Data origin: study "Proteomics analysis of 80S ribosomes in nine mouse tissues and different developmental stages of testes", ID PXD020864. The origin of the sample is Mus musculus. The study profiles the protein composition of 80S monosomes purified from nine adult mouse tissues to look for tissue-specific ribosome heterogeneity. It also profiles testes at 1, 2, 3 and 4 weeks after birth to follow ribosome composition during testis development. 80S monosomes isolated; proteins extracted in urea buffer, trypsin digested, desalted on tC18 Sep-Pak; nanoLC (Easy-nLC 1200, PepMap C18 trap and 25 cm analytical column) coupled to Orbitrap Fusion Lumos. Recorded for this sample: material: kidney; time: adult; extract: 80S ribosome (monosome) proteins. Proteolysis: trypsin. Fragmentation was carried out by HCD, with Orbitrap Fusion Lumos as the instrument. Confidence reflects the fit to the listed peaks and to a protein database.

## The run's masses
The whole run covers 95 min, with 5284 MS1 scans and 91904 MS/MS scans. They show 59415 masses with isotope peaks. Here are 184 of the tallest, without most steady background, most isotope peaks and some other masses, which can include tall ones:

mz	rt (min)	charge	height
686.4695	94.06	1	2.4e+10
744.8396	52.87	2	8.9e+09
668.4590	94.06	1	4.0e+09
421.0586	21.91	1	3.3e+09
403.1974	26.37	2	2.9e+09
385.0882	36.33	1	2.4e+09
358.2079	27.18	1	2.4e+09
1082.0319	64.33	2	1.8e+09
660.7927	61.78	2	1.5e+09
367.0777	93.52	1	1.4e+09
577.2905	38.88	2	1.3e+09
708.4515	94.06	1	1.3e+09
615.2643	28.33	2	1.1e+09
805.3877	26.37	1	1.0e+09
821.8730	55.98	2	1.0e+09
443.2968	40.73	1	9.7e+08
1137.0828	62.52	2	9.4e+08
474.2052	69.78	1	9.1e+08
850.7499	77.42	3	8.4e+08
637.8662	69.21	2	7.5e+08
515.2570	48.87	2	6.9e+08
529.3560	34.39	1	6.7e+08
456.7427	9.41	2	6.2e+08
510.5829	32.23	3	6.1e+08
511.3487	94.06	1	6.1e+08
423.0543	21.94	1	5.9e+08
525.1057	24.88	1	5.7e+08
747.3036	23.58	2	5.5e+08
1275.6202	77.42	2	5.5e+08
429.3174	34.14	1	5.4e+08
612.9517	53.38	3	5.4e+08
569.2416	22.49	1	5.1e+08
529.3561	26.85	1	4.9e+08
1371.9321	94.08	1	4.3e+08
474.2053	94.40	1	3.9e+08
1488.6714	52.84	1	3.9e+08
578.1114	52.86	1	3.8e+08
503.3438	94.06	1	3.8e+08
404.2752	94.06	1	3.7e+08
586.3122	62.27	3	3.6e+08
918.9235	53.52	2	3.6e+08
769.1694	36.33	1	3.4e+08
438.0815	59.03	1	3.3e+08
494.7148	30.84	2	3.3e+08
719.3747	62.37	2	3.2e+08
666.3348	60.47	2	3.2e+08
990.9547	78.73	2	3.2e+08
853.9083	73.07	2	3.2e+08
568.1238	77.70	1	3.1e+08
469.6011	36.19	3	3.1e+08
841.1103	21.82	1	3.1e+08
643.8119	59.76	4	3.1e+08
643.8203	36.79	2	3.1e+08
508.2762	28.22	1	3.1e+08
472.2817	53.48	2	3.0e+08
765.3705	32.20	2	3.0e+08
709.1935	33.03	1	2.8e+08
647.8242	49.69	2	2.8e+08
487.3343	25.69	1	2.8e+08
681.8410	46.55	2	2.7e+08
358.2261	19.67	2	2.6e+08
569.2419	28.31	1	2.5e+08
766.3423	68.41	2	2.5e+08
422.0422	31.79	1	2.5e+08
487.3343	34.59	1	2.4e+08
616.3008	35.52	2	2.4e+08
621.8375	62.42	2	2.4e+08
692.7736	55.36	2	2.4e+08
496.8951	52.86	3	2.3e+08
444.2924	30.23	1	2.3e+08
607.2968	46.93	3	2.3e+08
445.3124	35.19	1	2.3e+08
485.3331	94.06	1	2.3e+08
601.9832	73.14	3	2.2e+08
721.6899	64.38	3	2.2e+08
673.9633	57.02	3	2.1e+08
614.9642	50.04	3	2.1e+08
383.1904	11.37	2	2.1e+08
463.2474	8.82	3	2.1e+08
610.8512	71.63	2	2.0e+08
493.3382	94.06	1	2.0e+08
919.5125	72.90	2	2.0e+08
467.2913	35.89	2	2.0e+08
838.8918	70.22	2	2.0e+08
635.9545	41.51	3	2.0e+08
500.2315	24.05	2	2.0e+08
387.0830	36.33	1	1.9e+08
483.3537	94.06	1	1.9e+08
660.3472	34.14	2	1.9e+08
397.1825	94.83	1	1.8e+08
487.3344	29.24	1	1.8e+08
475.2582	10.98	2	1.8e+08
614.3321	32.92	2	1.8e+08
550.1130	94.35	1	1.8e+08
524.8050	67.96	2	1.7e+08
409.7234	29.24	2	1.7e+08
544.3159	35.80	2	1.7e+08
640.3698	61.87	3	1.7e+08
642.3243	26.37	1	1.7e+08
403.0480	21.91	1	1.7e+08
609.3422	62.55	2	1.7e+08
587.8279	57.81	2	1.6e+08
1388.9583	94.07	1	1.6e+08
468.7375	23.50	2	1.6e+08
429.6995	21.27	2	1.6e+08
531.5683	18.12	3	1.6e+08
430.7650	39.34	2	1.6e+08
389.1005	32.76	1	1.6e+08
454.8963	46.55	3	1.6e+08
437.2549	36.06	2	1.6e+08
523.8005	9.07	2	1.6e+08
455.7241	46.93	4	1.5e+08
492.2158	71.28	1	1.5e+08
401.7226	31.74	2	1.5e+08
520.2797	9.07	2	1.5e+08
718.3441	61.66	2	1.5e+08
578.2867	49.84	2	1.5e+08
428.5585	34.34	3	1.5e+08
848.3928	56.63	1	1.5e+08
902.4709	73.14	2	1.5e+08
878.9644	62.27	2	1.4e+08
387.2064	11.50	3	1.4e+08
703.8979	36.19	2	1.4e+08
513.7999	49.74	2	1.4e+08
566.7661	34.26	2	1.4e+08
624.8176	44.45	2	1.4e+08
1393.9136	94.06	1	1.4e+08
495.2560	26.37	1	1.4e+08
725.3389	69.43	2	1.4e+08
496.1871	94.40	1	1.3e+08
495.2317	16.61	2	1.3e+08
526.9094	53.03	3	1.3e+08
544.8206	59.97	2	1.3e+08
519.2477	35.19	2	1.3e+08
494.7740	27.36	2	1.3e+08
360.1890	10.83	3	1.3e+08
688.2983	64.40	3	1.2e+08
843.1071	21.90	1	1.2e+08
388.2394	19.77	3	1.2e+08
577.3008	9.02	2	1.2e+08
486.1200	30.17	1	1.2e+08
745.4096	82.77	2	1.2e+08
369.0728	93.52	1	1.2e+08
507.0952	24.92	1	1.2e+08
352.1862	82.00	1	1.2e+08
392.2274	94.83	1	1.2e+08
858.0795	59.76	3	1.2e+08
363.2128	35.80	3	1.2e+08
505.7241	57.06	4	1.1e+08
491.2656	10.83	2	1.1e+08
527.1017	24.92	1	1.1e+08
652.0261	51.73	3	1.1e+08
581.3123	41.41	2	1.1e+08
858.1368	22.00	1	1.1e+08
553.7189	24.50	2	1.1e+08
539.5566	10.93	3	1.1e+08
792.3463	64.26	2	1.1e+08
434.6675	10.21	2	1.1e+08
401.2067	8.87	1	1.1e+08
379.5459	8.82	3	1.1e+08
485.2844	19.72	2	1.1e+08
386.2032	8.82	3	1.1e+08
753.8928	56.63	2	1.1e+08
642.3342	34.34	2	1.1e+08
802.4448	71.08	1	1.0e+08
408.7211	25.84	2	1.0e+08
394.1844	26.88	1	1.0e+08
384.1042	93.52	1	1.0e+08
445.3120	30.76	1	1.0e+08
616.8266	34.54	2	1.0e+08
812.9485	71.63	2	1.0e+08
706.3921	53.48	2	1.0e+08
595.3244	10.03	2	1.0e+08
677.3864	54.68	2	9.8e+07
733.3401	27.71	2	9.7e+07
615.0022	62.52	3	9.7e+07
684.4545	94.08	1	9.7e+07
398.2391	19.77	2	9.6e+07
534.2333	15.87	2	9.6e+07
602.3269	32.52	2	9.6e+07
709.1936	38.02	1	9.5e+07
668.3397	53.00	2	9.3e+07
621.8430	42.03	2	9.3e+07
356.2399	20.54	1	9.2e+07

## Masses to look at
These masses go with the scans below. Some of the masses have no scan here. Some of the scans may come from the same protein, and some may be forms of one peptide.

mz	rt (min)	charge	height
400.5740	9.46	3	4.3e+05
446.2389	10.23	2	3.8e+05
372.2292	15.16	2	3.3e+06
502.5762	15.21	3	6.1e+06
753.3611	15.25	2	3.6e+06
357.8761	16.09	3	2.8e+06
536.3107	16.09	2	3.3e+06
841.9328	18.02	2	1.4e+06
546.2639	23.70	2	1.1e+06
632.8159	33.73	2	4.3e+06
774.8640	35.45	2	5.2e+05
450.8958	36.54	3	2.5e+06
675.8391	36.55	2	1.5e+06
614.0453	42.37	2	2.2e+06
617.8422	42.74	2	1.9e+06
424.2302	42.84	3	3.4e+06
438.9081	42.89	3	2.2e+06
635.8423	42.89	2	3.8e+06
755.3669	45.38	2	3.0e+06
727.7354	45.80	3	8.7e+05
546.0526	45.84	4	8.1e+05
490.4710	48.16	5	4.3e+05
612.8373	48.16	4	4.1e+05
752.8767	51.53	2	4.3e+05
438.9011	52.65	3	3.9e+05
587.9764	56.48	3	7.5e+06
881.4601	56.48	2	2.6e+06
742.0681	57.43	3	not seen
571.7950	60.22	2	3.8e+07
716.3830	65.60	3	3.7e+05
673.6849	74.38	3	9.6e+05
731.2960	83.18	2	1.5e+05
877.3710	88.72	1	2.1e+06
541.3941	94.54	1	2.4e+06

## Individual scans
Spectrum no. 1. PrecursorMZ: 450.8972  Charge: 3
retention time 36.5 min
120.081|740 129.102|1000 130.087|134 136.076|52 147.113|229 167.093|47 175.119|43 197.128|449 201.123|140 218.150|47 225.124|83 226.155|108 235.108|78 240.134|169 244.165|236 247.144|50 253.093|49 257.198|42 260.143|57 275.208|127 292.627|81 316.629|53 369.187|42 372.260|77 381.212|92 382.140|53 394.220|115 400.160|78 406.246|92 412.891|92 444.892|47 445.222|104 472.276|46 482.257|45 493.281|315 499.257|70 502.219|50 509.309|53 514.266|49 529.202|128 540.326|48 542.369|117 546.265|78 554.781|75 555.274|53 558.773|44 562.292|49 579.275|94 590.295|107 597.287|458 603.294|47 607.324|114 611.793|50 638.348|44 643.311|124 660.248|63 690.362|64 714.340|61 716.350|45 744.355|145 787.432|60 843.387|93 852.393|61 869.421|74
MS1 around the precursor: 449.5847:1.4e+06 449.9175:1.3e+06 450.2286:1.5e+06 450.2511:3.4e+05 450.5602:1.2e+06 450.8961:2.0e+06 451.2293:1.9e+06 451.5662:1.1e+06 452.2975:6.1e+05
Leading candidate: (-17.03)-QLEKDFNSMKK
Chance of being right: 99%
Assigned peaks: {"120.081": "imm(F)", "129.102": "y1-H2O", "130.087": "y1-NH3", "147.113": "y1", "197.128": "a2", "225.124": "b2", "247.144": "y4++", "257.198": "y2-H2O", "260.143": "internal MK", "275.208": "y2", "369.187": "y6-NH3++", "406.246": "y3", "444.892": "prec-H2O+++", "445.222": "prec-NH3+++", "482.257": "b4", "493.281": "y4", "499.257": "y8++", "554.781": "y9-H2O++", "555.274": "y9-NH3++", "579.275": "b5-H2O", "590.295": "y5-NH3", "597.287": "b5", "607.324": "y5", "744.355": "b6", "852.393": "y7-NH3", "869.421": "y7"}
Likely co-fragmented peptide: FDHEMFGLKPK, 3+, precursor 450.23. Ions: y2 244.165, y3 372.260, b3 400.160, b4 529.202, y5 542.369, b5 660.248

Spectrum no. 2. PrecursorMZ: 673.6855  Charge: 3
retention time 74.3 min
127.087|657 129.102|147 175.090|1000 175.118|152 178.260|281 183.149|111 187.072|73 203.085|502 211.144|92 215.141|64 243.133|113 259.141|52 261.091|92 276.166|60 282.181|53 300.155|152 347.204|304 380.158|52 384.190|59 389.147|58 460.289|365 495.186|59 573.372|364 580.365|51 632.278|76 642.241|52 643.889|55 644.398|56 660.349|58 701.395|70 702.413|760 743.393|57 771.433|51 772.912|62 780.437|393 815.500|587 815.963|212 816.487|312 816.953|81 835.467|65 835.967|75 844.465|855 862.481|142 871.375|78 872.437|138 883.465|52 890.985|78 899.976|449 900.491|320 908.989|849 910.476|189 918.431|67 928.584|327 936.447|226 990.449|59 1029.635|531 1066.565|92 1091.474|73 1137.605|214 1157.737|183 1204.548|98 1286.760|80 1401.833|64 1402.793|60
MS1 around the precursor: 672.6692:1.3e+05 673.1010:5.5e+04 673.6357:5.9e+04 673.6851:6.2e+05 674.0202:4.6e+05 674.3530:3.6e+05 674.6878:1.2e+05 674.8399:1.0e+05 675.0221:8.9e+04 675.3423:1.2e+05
Leading candidate: AMEGAGTDEKTLIEILATR
Chance of being right: 99%
Assigned peaks: {"175.090": "a2", "175.118": "y1", "187.072": "internal EG", "203.085": "b2", "215.141": "internal TL", "243.133": "internal IE", "259.141": "y2-NH3", "261.091": "internal ME", "276.166": "y2", "347.204": "y3", "389.147": "b4", "460.289": "y4", "573.372": "y5", "643.889": "y11++", "701.395": "y12++", "702.413": "y6", "771.433": "y14-H2O++", "780.437": "y14++", "815.500": "y7", "815.963": "y15++", "835.467": "y16-H2O++", "835.967": "y16-H2O++ isotope", "844.465": "y16++", "872.437": "b17++", "899.976": "y17-H2O++", "908.989": "y17++", "928.584": "y8", "1029.635": "y9", "1091.474": "b11", "1157.737": "y10", "1204.548": "b12", "1286.760": "y11"}

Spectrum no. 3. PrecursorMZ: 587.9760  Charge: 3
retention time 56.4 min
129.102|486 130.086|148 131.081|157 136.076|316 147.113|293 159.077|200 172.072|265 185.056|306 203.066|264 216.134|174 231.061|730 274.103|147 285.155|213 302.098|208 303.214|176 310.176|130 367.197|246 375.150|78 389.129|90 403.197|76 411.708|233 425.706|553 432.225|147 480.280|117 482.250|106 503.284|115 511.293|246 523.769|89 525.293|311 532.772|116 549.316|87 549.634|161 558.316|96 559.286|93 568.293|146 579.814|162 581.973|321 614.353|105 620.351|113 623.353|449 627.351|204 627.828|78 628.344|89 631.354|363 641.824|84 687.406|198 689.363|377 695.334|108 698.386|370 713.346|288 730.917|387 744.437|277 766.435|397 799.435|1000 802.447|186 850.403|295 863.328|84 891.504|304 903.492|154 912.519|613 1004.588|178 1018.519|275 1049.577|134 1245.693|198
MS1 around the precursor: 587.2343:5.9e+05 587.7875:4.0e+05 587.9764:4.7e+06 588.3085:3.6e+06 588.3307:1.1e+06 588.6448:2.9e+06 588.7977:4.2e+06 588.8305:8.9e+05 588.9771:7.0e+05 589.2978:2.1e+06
Leading candidate: DDASKPVHLTAFLGYK
Chance of being right: 99%
Assigned peaks: {"129.102": "y1-H2O", "130.086": "y1-NH3", "136.076": "imm(Y)", "147.113": "y1", "203.066": "a2", "216.134": "internal SK", "231.061": "b2", "274.103": "a3", "302.098": "b3", "310.176": "y2", "367.197": "y3", "389.129": "b4", "425.706": "b8++", "480.280": "y4", "482.250": "b9++", "511.293": "y14+++", "523.769": "b10-H2O++", "525.293": "y9++", "532.772": "b10++", "549.634": "y15+++", "559.286": "b11-H2O++", "568.293": "b11++", "581.973": "prec-H2O+++", "614.353": "y11-H2O++", "623.353": "y11++", "627.351": "y5", "641.824": "b12++", "687.406": "y12++", "689.363": "b13-H2O++", "695.334": "b7-H2O", "698.386": "y6", "713.346": "b7", "730.917": "y13++", "766.435": "y14++", "799.435": "y7", "850.403": "b8", "912.519": "y8", "1049.577": "y9", "1245.693": "y11"}
Likely co-fragmented peptide: SADTLWDIQK, 2+, precursor 588.80. Ions: b2 159.077, b4 375.150, y4 503.284, y6 802.447, y7 903.492, y8 1018.519

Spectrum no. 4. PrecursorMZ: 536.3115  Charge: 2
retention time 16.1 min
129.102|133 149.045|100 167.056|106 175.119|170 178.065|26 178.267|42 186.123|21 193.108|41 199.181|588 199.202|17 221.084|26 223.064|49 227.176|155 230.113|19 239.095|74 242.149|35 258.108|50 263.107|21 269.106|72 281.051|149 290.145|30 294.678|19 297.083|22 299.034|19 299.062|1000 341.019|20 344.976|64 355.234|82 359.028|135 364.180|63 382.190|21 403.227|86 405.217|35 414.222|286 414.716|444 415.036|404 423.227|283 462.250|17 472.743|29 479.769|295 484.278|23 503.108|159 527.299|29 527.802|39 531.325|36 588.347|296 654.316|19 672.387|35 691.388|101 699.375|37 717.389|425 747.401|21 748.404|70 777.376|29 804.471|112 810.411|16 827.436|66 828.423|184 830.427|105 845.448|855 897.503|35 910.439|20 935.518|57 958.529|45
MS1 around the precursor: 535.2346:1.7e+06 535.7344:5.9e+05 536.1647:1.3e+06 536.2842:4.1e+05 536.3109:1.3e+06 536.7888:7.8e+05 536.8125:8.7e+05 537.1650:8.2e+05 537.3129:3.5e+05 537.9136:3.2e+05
Leading candidate: LIQEGKLDR
Chance of being right: 99%
Assigned peaks: {"175.119": "y1", "186.123": "internal GK", "199.181": "a2", "227.176": "b2", "230.113": "internal QE-CO", "242.149": "internal IQ", "258.108": "internal QE", "290.145": "y2", "294.678": "y5++", "355.234": "b3", "403.227": "y3", "414.222": "y7-H2O++", "414.716": "y7-NH3++", "423.227": "y7++", "479.769": "y8++", "484.278": "b4", "527.802": "prec-NH3++", "531.325": "y4", "588.347": "y5", "699.375": "y6-H2O", "717.389": "y6", "827.436": "y7-H2O", "828.423": "y7-NH3", "845.448": "y7", "897.503": "b8", "958.529": "y8"}

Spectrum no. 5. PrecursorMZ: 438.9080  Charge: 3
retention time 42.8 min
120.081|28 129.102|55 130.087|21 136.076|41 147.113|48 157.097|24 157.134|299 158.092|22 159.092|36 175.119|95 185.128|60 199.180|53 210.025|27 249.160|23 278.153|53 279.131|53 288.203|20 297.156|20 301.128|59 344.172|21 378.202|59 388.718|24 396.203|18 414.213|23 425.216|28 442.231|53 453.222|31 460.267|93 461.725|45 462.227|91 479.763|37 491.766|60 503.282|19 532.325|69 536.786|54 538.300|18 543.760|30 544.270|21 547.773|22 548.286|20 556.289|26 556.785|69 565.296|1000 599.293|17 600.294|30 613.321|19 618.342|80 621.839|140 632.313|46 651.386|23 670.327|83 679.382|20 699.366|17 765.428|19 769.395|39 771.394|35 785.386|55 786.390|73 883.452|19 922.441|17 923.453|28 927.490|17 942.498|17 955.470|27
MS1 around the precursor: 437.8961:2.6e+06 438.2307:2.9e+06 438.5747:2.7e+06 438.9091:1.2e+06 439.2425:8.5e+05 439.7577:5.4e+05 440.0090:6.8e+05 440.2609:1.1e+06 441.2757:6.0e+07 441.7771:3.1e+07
Leading candidate: ALGNGLRGDVWR via the M+1 peak
Chance of being right: 99%
Assigned peaks: {"157.134": "a2", "158.092": "y1-NH3", "159.092": "imm(W)", "175.119": "y1", "185.128": "b2", "344.172": "y2-NH3", "460.267": "y3", "479.763": "y8++", "536.786": "y9++", "556.289": "y10-H2O++", "556.785": "y10-NH3++", "565.296": "y10++", "613.321": "y11-NH3++", "621.839": "y11++", "632.313": "y5", "771.394": "y6-NH3"}

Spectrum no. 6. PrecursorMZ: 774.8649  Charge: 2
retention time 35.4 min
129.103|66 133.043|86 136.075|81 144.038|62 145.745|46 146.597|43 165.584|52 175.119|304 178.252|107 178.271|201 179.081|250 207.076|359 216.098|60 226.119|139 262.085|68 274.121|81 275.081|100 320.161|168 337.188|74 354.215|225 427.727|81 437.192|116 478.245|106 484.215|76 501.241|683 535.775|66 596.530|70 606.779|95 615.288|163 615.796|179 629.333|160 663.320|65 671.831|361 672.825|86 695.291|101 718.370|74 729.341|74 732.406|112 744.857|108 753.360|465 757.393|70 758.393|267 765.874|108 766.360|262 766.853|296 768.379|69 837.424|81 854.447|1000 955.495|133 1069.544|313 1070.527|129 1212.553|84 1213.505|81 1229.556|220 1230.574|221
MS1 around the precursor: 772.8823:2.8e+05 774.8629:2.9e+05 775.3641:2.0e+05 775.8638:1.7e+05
Leading candidate: (+43.01)-YLC(+57.02)NTPQKPNDR
Chance of being right: 90%
Assigned peaks: {"133.043": "imm(C(cam))", "136.075": "imm(Y)", "175.119": "y1", "179.081": "a1", "207.076": "b1", "216.098": "internal NT", "226.119": "internal PQ", "274.121": "internal LC(+57.02)", "275.081": "internal C(+57.02)N", "320.161": "b2", "354.215": "internal PQK", "427.727": "y7++", "484.215": "y4-NH3", "501.241": "y4", "606.779": "y10-NH3++", "615.288": "y10++", "629.333": "y5", "663.320": "y11-NH3++", "671.831": "y11++", "757.393": "y6", "837.424": "y7-NH3", "854.447": "y7", "955.495": "y8", "1069.544": "y9"}

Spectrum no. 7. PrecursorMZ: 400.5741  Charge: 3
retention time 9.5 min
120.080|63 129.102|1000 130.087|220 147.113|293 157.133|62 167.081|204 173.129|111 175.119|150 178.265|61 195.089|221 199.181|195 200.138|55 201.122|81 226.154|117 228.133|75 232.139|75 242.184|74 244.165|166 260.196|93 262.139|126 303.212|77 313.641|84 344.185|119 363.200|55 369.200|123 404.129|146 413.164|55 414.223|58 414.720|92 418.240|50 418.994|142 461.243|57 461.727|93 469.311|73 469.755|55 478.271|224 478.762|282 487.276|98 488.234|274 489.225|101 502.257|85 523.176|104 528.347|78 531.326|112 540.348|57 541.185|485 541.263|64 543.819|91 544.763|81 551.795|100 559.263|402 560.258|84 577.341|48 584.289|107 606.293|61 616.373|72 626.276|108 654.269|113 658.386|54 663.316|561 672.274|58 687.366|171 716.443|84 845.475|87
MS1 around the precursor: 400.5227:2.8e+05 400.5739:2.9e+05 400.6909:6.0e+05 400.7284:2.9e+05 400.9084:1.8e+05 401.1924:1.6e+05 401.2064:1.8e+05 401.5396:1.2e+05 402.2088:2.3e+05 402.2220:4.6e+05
Against scan 4, this peptide measures about 128.09 Da heavier. Shifted by that mass: scan 4's y1 to 303.212 (y2 here), y2 to 418.240 (y3 here), y3 to 531.326 (y4 here), y5 to 716.443 (y6 here), y6 to 845.475 (y7 here).
Leading candidate: LIQEGKLDRK
Chance of being right: 99%
Assigned peaks: {"129.102": "y1-H2O", "130.087": "y1-NH3", "147.113": "y1", "199.181": "a2", "303.212": "y2", "418.240": "y3", "478.271": "y8-H2O++", "478.762": "y8-NH3++", "487.276": "y8++", "531.326": "y4", "543.819": "y9++", "716.443": "y6", "845.475": "y7"}

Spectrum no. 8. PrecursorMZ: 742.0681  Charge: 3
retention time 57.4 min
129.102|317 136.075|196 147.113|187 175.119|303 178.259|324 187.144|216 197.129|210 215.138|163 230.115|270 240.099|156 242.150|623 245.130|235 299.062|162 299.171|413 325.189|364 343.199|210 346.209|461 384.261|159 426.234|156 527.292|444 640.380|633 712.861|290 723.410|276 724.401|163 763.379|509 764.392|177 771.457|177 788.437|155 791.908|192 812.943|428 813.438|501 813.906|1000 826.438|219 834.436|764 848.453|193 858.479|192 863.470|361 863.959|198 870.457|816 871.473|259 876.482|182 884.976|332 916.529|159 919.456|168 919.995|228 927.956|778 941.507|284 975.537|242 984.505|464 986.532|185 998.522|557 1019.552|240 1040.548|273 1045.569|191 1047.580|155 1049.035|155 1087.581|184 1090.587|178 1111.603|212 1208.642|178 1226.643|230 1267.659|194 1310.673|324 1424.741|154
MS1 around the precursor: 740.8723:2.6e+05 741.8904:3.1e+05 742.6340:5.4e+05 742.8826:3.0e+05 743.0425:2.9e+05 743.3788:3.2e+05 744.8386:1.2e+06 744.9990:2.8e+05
Leading candidate: ITQLTPFIGYAGGK(+43.01)TQTEKK
Chance of being right: 20%
Competing matches: ITQLTPFIGYAGGKTQTEK(+43.01)K (15%)
The doubt is over which residue is modified.
Assigned peaks (first sequence): {"129.102": "y1-H2O", "136.075": "imm(Y)", "147.113": "y1", "187.144": "a2", "197.129": "b2-H2O", "215.138": "b2", "325.189": "b3-H2O", "343.199": "b3", "834.436": "y15++", "884.976": "y16++", "941.507": "y17++", "1019.552": "y9", "1090.587": "y10", "1310.673": "y12"}

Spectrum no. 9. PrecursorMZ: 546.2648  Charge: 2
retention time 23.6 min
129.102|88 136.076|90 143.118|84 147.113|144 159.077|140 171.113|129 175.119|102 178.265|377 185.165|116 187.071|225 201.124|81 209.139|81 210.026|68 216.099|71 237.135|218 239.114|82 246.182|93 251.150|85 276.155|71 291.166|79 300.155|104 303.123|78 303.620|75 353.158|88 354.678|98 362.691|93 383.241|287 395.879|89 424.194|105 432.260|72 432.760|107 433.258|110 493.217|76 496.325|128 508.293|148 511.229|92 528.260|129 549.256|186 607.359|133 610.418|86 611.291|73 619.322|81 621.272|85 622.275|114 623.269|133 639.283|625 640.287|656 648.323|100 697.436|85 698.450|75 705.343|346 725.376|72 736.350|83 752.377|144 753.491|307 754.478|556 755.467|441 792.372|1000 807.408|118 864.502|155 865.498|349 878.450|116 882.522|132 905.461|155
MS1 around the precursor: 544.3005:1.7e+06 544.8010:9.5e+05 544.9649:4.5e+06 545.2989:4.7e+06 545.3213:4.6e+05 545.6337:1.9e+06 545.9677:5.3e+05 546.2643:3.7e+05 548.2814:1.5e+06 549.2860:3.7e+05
Leading candidate: DAISGVGTDEK
Chance of being right: 99%
Assigned peaks: {"129.102": "y1-H2O", "147.113": "y1", "159.077": "a2", "187.071": "b2", "276.155": "y2", "300.155": "b3", "549.256": "y5", "648.323": "y6", "705.343": "y7", "792.372": "y8", "905.461": "y9"}

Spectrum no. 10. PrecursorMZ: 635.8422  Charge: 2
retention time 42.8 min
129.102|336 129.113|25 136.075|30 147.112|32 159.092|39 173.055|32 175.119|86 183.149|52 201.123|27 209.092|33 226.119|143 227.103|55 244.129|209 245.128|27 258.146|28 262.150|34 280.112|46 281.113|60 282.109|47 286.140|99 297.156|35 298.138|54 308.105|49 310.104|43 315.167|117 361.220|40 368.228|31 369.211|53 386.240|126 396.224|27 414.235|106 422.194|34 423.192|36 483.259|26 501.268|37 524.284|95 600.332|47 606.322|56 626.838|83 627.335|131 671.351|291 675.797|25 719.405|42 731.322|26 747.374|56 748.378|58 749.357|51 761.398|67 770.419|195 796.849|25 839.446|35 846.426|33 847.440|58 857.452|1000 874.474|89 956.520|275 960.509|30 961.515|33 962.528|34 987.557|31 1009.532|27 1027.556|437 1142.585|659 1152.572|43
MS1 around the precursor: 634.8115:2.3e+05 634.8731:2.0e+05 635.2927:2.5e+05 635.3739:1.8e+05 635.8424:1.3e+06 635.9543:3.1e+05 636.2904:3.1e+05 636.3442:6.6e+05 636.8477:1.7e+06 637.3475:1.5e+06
Leading candidate: KDAVSVFYVSR
Chance of being right: 99%
Assigned peaks: {"129.113": "imm(R)", "136.075": "imm(Y)", "175.119": "y1", "226.119": "b2-H2O", "227.103": "b2-NH3", "244.129": "b2", "258.146": "internal AVS", "262.150": "y2", "286.140": "internal DAV", "297.156": "b3-H2O", "298.138": "b3-NH3", "315.167": "b3", "361.220": "y3", "386.240": "a4", "396.224": "b4-H2O", "414.235": "b4", "483.259": "b5-H2O", "501.268": "b5", "524.284": "y4", "600.332": "b6", "626.838": "prec-H2O++", "627.335": "prec-NH3++", "671.351": "y5", "770.419": "y6", "839.446": "y7-H2O", "857.452": "y7", "956.520": "y8", "1009.532": "b9", "1027.556": "y9", "1142.585": "y10"}

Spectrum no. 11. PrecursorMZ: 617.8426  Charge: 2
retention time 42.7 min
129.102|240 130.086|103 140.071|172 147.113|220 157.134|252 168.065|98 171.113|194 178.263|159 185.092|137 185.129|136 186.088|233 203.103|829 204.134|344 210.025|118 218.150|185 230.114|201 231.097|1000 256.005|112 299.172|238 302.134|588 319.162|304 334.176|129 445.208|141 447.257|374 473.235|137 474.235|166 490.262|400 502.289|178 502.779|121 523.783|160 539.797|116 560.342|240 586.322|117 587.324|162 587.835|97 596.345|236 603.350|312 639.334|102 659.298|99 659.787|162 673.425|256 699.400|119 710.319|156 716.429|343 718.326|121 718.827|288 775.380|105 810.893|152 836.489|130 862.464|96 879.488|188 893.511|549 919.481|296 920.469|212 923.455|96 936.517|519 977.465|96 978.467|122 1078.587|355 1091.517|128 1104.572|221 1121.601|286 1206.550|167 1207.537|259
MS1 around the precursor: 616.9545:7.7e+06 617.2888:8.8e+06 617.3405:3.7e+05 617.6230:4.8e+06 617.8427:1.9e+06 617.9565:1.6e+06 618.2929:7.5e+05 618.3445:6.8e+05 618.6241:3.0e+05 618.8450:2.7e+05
Leading candidate: IGQGYLIK(+43.01)DGK
Chance of being right: 90%
Assigned peaks: {"129.102": "y1-H2O", "130.086": "y1-NH3", "147.113": "y1", "171.113": "b2", "204.134": "y2", "299.172": "b3", "302.134": "y3-NH3", "319.162": "y3", "334.176": "internal GYL", "447.257": "internal GYLI", "473.235": "y4-NH3", "490.262": "y4", "523.783": "y9-H2O++", "586.322": "y5-NH3", "603.350": "y5", "699.400": "y6-NH3", "716.429": "y6", "862.464": "y7-NH3", "879.488": "y7", "919.481": "y8-NH3", "936.517": "y8", "1104.572": "y10-NH3", "1121.601": "y10"}

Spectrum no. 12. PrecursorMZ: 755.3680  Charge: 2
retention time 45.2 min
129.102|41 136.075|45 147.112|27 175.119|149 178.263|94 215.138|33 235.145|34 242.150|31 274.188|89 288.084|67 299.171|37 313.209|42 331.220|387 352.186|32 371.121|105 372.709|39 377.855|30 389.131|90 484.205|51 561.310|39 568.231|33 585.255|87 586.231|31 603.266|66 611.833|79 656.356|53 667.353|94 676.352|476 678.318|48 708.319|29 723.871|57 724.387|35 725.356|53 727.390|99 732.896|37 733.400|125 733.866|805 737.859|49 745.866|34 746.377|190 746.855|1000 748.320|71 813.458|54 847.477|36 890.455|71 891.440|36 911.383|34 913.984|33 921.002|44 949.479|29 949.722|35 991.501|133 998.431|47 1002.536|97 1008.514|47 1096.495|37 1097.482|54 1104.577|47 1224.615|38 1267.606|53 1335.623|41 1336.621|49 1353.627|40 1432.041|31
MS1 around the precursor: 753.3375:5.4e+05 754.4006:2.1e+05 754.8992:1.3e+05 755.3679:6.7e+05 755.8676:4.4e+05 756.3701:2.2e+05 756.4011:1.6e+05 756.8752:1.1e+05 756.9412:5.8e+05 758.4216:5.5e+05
Leading candidate: (+43.01)-DETLTYAQVDRR
Chance of being right: 85%
Assigned peaks: {"136.075": "imm(Y)", "175.119": "y1", "215.138": "internal TL", "288.084": "b2", "299.171": "internal AQV", "313.209": "y2-H2O", "331.220": "y2", "371.121": "b3-H2O", "372.709": "y6++", "389.131": "b3", "484.205": "b4-H2O", "561.310": "y9++", "585.255": "b5-H2O", "603.266": "b5", "611.833": "y10++", "656.356": "y5-NH3", "667.353": "y11-H2O++", "676.352": "y11++", "727.390": "y6-NH3", "746.377": "prec-H2O++", "746.855": "prec-NH3++", "748.320": "b6-H2O", "890.455": "y7-NH3", "991.501": "y8-NH3", "1008.514": "y8", "1104.577": "y9-NH3", "1335.623": "b11", "1336.621": "b11 isotope"}

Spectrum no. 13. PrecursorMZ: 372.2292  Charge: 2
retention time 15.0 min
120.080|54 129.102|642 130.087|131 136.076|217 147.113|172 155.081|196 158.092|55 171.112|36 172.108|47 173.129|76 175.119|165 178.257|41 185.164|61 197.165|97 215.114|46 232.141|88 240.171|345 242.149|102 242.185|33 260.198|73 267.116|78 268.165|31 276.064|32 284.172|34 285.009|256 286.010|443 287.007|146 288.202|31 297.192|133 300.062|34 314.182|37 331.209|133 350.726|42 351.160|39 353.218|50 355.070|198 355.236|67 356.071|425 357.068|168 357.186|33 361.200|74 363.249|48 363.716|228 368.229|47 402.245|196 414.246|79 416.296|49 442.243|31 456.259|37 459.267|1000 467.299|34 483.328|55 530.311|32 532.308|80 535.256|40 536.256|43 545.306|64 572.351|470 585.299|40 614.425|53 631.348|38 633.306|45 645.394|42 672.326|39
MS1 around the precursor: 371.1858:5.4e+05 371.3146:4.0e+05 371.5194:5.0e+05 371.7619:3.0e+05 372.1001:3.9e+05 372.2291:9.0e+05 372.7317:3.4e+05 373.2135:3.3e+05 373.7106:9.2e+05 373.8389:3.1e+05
Leading candidate: (+43.01)-KIGAVGR
Chance of being right: 90%
Assigned peaks: {"158.092": "y1-NH3", "172.108": "b1", "175.119": "y1", "215.114": "y2-NH3", "232.141": "y2", "242.149": "internal IGA", "268.165": "b2-NH3", "314.182": "y3-NH3", "331.209": "y3", "363.716": "prec-NH3++", "402.245": "y4", "442.243": "y5-NH3", "459.267": "y5", "572.351": "y6"}

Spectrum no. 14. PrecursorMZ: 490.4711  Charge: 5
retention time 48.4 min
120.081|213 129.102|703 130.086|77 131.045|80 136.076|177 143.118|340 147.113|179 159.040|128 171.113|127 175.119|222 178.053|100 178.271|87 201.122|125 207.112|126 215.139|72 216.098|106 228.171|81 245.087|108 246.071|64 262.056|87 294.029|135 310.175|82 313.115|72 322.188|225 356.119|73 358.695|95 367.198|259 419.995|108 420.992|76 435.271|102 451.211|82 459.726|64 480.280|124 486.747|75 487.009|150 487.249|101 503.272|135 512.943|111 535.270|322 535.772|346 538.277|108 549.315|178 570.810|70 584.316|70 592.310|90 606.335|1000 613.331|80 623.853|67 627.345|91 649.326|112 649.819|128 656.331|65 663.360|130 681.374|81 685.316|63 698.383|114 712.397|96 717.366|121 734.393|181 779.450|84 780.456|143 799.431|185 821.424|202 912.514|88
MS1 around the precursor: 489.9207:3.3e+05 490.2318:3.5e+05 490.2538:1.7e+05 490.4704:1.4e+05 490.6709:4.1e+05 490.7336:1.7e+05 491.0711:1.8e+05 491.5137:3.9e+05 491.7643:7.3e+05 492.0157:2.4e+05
Compared with scan 3, this peptide measures about 686.41 Da heavier. Recurring here: scan 3's y1, y2, y3, y4, y5, y6, y7 and y8.
Leading candidate: VKSFPKDDASKPVHLTAFLGYK
Chance of being right: 90%
Assigned peaks: {"120.081": "imm(F)", "129.102": "y1-H2O", "130.086": "y1-NH3", "136.076": "imm(Y)", "147.113": "y1", "228.171": "b2", "310.175": "y2", "367.198": "y3", "480.280": "y4", "512.943": "b14+++", "538.277": "b10++", "584.316": "b16+++", "627.345": "y5", "698.383": "y6", "799.431": "y7", "912.514": "y8"}

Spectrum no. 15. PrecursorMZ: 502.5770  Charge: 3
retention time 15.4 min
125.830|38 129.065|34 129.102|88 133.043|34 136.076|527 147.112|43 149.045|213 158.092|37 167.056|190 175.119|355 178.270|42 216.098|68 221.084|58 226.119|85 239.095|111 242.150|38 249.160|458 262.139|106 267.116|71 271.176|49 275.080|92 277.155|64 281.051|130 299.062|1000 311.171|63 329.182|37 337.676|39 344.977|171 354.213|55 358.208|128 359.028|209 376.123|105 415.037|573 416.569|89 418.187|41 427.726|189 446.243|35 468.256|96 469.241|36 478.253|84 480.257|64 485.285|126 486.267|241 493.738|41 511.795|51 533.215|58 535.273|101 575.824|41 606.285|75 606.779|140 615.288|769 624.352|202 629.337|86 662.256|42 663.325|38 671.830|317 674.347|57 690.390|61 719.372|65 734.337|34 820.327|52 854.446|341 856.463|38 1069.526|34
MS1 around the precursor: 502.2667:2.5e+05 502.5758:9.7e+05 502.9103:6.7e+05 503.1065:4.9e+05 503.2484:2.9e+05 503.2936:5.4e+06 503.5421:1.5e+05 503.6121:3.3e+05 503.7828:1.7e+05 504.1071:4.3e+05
Relative to scan 6, the neutral mass is about 43.01 Da lighter. The peaks in common include that scan's y1, y5, y7, y7++, y10++ and y11++. Moved by the same mass: that scan's b2 to 277.155.
Leading candidate: YLC(+57.02)NTPQKPNDR
Chance of being right: 99%
Assigned peaks: {"133.043": "imm(C(cam))", "136.076": "imm(Y)", "158.092": "y1-NH3", "175.119": "y1", "216.098": "internal NT", "226.119": "internal PQ", "249.160": "a2", "275.080": "internal C(+57.02)N", "277.155": "b2", "354.213": "internal PQK", "427.726": "y7++", "468.256": "internal QKPN", "469.241": "y8-H2O++", "478.253": "y8++", "533.215": "b4-H2O", "535.273": "y9++", "606.285": "y10-H2O++", "606.779": "y10-NH3++", "615.288": "y10++", "629.337": "y5", "671.830": "y11++", "854.446": "y7"}

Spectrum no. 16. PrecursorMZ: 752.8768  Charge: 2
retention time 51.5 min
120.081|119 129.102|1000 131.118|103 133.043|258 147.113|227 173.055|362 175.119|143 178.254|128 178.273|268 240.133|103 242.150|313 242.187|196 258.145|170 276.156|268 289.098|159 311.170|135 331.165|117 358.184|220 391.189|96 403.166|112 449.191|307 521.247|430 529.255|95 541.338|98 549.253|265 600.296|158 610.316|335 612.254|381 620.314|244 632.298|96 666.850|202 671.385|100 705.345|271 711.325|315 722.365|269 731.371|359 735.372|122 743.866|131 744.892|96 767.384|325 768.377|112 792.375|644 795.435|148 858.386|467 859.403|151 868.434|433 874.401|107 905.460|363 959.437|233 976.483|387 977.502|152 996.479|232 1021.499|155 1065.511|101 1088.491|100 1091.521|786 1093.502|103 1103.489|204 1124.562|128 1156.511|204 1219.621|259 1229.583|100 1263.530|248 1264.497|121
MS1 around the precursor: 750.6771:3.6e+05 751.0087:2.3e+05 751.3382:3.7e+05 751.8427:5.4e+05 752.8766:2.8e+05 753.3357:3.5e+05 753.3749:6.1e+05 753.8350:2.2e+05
Relative to scan 9, the neutral mass is about 413.22 Da heavier. Shared peaks include scan 9's y1, y2, y5, y7, y8 and y9. Moved by the same mass: scan 9's b2 to 600.296 (b5 here).
Leading candidate: (+43.01)-EIKDAISGVGTDEK
Chance of being right: 90%
Assigned peaks: {"129.102": "y1-H2O", "147.113": "y1", "173.055": "b1", "258.145": "a2", "276.156": "y2", "391.189": "y3", "529.255": "b4", "549.253": "y5", "600.296": "b5", "610.316": "y12++", "666.850": "y13++", "705.345": "y7", "743.866": "prec-H2O++", "792.375": "y8", "905.460": "y9", "976.483": "y10", "1091.521": "y11", "1219.621": "y12", "1229.583": "b12"}

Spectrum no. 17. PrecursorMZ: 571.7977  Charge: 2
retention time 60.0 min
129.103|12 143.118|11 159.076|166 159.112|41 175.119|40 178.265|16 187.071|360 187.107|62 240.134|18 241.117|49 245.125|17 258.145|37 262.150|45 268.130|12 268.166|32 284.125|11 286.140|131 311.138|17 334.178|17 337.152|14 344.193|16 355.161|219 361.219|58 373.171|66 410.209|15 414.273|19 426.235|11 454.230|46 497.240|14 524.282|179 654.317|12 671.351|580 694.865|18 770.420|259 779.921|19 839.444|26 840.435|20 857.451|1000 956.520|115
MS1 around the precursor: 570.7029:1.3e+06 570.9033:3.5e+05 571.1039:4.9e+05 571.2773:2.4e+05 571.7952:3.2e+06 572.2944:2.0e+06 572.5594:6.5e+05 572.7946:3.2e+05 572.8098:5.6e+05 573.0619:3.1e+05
Against scan 10, the neutral mass is about 128.09 Da lighter. The peaks in common include that scan's y1, y2, y3, y4, y5, y6, y7 and y8. Moved by the same mass: scan 10's b3 to 187.071 (b2 here), b4 to 286.140 (b3 here), b5 to 373.171 (b4 here).
Leading candidate: DAVSVFYVSR
Chance of being right: 99%
Assigned peaks: {"159.076": "a2", "159.112": "internal VS-CO", "175.119": "y1", "187.071": "b2", "187.107": "internal VS", "245.125": "y2-NH3", "258.145": "a3", "262.150": "y2", "268.130": "b3-H2O", "286.140": "b3", "311.138": "internal FY", "334.178": "internal SVF", "344.193": "y3-NH3", "355.161": "b4-H2O", "361.219": "y3", "373.171": "b4", "410.209": "internal VFY", "454.230": "b5-H2O", "497.240": "internal SVFY", "524.282": "y4", "671.351": "y5", "770.420": "y6", "839.444": "y7-H2O", "857.451": "y7", "956.520": "y8"}

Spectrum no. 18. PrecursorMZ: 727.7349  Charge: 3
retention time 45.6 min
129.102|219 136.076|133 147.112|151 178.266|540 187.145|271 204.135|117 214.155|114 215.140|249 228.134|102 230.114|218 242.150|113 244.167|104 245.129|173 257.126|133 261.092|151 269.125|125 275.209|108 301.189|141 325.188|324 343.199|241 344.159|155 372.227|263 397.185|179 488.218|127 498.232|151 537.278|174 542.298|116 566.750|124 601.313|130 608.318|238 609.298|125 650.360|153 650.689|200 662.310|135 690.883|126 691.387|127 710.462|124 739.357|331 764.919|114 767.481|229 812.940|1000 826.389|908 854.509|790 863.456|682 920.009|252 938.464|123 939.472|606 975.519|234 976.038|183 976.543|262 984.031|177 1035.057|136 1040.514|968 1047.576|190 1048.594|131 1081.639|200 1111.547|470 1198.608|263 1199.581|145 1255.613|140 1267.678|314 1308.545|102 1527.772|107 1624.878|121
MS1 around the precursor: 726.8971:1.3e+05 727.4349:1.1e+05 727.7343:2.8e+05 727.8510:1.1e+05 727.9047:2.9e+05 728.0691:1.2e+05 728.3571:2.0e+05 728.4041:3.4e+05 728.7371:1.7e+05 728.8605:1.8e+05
Leading candidate: ITQLTPFIGYAGGKTQTEKK
Chance of being right: 99%
Assigned peaks: {"129.102": "y1-H2O", "136.076": "imm(Y)", "147.112": "y1", "187.145": "a2", "215.140": "b2", "275.209": "y2", "325.188": "b3-H2O", "343.199": "b3", "690.883": "y13++", "691.387": "y13++ isotope", "812.940": "y15++", "863.456": "y16++", "920.009": "y17++", "975.519": "y18-NH3++", "976.543": "y9", "984.031": "y18++", "1047.576": "y10", "1267.678": "y12", "1624.878": "y15"}
Likely co-fragmented peptide: AGAGSATLSMAYAGAR, 2+, precursor 727.85. Ions: b4 257.126, b5 344.159, y5 537.278, y6 608.318, y7 739.357, y8 826.389, y9 939.472, y13 1255.613

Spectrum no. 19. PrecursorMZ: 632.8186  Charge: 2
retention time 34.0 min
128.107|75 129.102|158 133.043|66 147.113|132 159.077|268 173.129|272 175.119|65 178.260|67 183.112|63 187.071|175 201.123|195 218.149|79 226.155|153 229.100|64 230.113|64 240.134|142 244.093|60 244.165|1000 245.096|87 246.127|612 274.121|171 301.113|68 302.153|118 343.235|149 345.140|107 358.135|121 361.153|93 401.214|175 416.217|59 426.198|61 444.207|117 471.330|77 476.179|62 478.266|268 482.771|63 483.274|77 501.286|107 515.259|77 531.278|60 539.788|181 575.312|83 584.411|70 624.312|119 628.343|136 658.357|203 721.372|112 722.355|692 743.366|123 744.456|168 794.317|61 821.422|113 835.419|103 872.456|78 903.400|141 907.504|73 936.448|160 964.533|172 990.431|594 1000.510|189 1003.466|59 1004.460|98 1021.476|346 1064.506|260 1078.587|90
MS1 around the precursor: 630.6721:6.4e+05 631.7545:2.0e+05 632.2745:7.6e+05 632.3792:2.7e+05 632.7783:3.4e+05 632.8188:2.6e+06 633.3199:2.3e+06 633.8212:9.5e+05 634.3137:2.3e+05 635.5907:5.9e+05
Leading candidate: DANGYC(+57.02)IKVPK
Chance of being right: 99%
Assigned peaks: {"129.102": "y1-H2O", "133.043": "imm(C(cam))", "147.113": "y1", "159.077": "a2", "187.071": "b2", "226.155": "y2-H2O", "244.165": "y2", "301.113": "b3", "343.235": "y3", "358.135": "b4", "471.330": "y4", "482.771": "y8++", "483.274": "y8++ isotope", "501.286": "internal C(+57.02)IKV", "531.278": "y9-NH3++", "539.788": "y9++", "575.312": "y10++", "584.411": "y5", "624.312": "prec-NH3++", "744.456": "y6", "794.317": "b7", "907.504": "y7", "964.533": "y8", "1003.466": "b9-H2O", "1004.460": "b9-NH3", "1021.476": "b9", "1078.587": "y9"}
Likely co-fragmented peptide: C(+57.02)LSC(+57.02)DLNPER, 2+, precursor 632.28. Ions: y1 175.119, b2 274.121, b3 361.153, y3 401.214, y4 515.259, y5 628.343, y6 743.366, y7 903.400, y8 990.431

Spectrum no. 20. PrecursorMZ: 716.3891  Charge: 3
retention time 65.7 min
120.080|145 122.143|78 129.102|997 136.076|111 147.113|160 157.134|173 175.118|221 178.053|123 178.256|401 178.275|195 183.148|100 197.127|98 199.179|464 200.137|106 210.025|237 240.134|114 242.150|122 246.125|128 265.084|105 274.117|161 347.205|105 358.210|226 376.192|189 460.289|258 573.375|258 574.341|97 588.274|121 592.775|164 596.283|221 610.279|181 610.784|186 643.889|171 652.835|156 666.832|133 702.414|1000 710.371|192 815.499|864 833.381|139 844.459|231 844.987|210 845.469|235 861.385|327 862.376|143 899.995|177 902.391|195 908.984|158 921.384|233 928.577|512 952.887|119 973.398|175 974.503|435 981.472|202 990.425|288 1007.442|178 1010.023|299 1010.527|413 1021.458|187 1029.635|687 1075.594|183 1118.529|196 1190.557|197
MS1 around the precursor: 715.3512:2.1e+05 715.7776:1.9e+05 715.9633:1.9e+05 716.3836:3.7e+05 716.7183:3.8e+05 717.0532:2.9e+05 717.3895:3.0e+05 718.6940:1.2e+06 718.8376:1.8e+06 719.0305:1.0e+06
Compared with scan 2, this peptide measures about 128.11 Da heavier. Recurring here: that scan's y5, y6, y7, y8, y9, y11++, y16++ and y17++.
Leading candidate: KAMEGAGTDEKTLIEILATR
Chance of being right: 90%
Assigned peaks: {"175.118": "y1", "200.137": "b2", "347.205": "y3", "460.289": "y4", "573.375": "y5", "588.274": "b6", "610.279": "b12++", "610.784": "b12++ isotope", "643.889": "y11++", "666.832": "b13++", "702.414": "y6", "710.371": "prec-H2O+++", "815.499": "y7", "833.381": "a9", "844.459": "y16++", "861.385": "b9", "899.995": "y17-H2O++", "908.984": "y17++", "928.577": "y8", "973.398": "b10-NH3", "974.503": "y18++", "990.425": "b10", "1010.023": "y19++", "1010.527": "y19++ isotope", "1029.635": "y9", "1118.529": "b11"}

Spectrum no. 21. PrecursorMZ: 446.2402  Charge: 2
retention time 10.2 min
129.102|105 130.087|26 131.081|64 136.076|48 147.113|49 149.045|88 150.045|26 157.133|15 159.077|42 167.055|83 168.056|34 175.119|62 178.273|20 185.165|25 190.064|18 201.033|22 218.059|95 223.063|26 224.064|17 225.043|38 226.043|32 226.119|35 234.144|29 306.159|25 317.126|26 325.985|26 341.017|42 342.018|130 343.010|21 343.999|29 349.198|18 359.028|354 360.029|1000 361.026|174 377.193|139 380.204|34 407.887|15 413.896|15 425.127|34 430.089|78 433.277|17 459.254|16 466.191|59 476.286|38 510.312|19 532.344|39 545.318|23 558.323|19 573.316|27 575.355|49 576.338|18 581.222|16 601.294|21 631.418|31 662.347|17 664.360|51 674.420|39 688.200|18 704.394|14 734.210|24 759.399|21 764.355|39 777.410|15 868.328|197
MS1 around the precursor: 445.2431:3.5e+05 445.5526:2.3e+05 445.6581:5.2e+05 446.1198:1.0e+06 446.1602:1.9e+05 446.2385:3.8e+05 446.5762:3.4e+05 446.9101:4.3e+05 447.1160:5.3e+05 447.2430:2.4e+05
Leading candidate: GC(+57.02)VVGTK(+43.01)K
Chance of being right: 35%
Assigned peaks: {"129.102": "y1-H2O", "130.087": "y1-NH3", "147.113": "y1", "190.064": "a2", "218.059": "b2", "317.126": "b3", "459.254": "y4-NH3", "476.286": "y4", "558.323": "y5-NH3", "575.355": "y5", "674.420": "y6"}

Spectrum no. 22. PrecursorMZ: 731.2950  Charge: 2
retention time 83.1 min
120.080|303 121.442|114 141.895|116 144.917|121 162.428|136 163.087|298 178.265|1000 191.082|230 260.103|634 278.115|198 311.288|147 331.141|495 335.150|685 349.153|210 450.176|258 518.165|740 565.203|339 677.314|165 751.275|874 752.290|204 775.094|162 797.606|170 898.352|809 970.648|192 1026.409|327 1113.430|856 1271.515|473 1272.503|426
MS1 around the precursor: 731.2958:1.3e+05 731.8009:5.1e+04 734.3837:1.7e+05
Leading candidate: (+43.01)-FSASQFWDDC(+57.02)R
Chance of being right: 90%
Assigned peaks: {"120.080": "imm(F)", "163.087": "a1", "191.082": "b1", "260.103": "b2-H2O", "278.115": "b2", "331.141": "b3-H2O", "335.150": "y2", "349.153": "b3", "450.176": "y3", "565.203": "y4", "751.275": "y5", "898.352": "y6", "1026.409": "y7", "1113.430": "y8", "1271.515": "y10"}

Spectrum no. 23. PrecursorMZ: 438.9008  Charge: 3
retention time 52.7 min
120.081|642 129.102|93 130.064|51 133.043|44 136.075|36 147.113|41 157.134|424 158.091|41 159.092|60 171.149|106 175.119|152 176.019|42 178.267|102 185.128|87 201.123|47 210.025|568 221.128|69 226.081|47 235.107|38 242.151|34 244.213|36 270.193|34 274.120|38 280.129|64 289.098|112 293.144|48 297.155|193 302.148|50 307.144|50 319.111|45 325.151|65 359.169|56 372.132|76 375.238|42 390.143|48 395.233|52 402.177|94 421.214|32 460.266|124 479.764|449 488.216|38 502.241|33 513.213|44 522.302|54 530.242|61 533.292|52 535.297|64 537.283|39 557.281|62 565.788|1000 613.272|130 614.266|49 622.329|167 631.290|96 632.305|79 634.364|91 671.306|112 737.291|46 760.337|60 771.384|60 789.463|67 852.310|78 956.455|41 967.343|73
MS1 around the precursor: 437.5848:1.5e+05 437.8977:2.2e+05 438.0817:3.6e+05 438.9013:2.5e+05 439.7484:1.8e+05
Leading candidate: ALGN(+0.98)GLRGDVWR
Chance of being right: 99%
Assigned peaks: {"157.134": "a2", "158.091": "y1-NH3", "159.092": "imm(W)", "175.119": "y1", "185.128": "b2", "242.151": "b3", "460.266": "y3", "479.764": "y8++", "537.283": "y9++", "557.281": "y4-H2O", "565.788": "y10++", "622.329": "y11++", "632.305": "y5", "771.384": "y6-NH3"}

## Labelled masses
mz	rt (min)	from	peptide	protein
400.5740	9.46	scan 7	LIQEGKLDRK	Ndufb4
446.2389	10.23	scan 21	GC(+57.02)VVGTK(+43.01)K (only a guess)	Rpl3, if the peptide is right
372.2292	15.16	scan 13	(+43.01)-KIGAVGR	Slc27a2
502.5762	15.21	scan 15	YLC(+57.02)NTPQKPNDR	Slc27a2
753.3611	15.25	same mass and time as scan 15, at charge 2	YLC(+57.02)NTPQKPNDR	Slc27a2
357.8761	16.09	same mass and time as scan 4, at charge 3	LIQEGKLDR	Ndufb4
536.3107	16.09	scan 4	LIQEGKLDR	Ndufb4
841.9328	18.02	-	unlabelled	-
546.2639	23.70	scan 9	DAISGVGTDEK	Anxa6
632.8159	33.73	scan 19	DANGYC(+57.02)IKVPK	Slc27a2
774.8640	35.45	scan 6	(+43.01)-YLC(+57.02)NTPQKPNDR	Slc27a2
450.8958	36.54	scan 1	(-17.03)-QLEKDFNSMKK	Rpl3
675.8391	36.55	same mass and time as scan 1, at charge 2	(-17.03)-QLEKDFNSMKK	Rpl3
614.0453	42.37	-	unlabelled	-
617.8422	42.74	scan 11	IGQGYLIK(+43.01)DGK	Rpl3
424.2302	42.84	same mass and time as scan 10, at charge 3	KDAVSVFYVSR	Slc27a2
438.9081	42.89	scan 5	ALGNGLRGDVWR via the M+1 peak	Slc27a2
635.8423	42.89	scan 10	KDAVSVFYVSR	Slc27a2
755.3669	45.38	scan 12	(+43.01)-DETLTYAQVDRR	Slc27a2
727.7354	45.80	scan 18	ITQLTPFIGYAGGKTQTEKK	Slc27a2
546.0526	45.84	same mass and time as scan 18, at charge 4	ITQLTPFIGYAGGKTQTEKK	Slc27a2
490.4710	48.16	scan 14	VKSFPKDDASKPVHLTAFLGYK	Rpl3
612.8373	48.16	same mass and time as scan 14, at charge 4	VKSFPKDDASKPVHLTAFLGYK	Rpl3
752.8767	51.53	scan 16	(+43.01)-EIKDAISGVGTDEK	Anxa6
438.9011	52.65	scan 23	ALGN(+0.98)GLRGDVWR	Slc27a2
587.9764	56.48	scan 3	DDASKPVHLTAFLGYK	Rpl3
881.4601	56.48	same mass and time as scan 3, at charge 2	DDASKPVHLTAFLGYK	Rpl3
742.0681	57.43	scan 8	ITQLTPFIGYAGGK(+43.01)TQTEKK (only a guess)	Slc27a2, if the peptide is right
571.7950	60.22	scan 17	DAVSVFYVSR	Slc27a2
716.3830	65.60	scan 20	KAMEGAGTDEKTLIEILATR	Anxa6
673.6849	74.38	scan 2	AMEGAGTDEKTLIEILATR	Anxa6
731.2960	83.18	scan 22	(+43.01)-FSASQFWDDC(+57.02)R	Slc27a2
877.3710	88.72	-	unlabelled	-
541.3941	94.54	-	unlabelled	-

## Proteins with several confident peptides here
- Scans 1, 3, 11 and 14: 4 peptides of Large ribosomal subunit protein uL3 (Rpl3, P27659). These scans cover residues 29-50, 145-155 and 287-297 of its 403 residues. Scan 21 may belong here too.
- Scans 2, 9, 16 and 20: 4 peptides of Annexin A6 (Anxa6, P14824). These scans cover residues 100-113 and 446-465 of its 673 residues.
- Scans 4 and 7: 2 peptides of NADH dehydrogenase [ubiquinone] 1 beta subcomplex subunit 4 (Ndufb4, Q9CQC7). These scans cover residues 115-124 of its 129 residues.
- Scans 5, 6, 10, 12, 13, 15, 17, 18, 19, 22 and 23: 9 peptides of Long-chain fatty acid transport protein 2 (Slc27a2, O35488). These scans cover residues 76-87, 174-184, 292-302, 318-329, 336-347, 377-383, 409-419 and 429-448 of its 620 residues. Scan 8 may belong here too.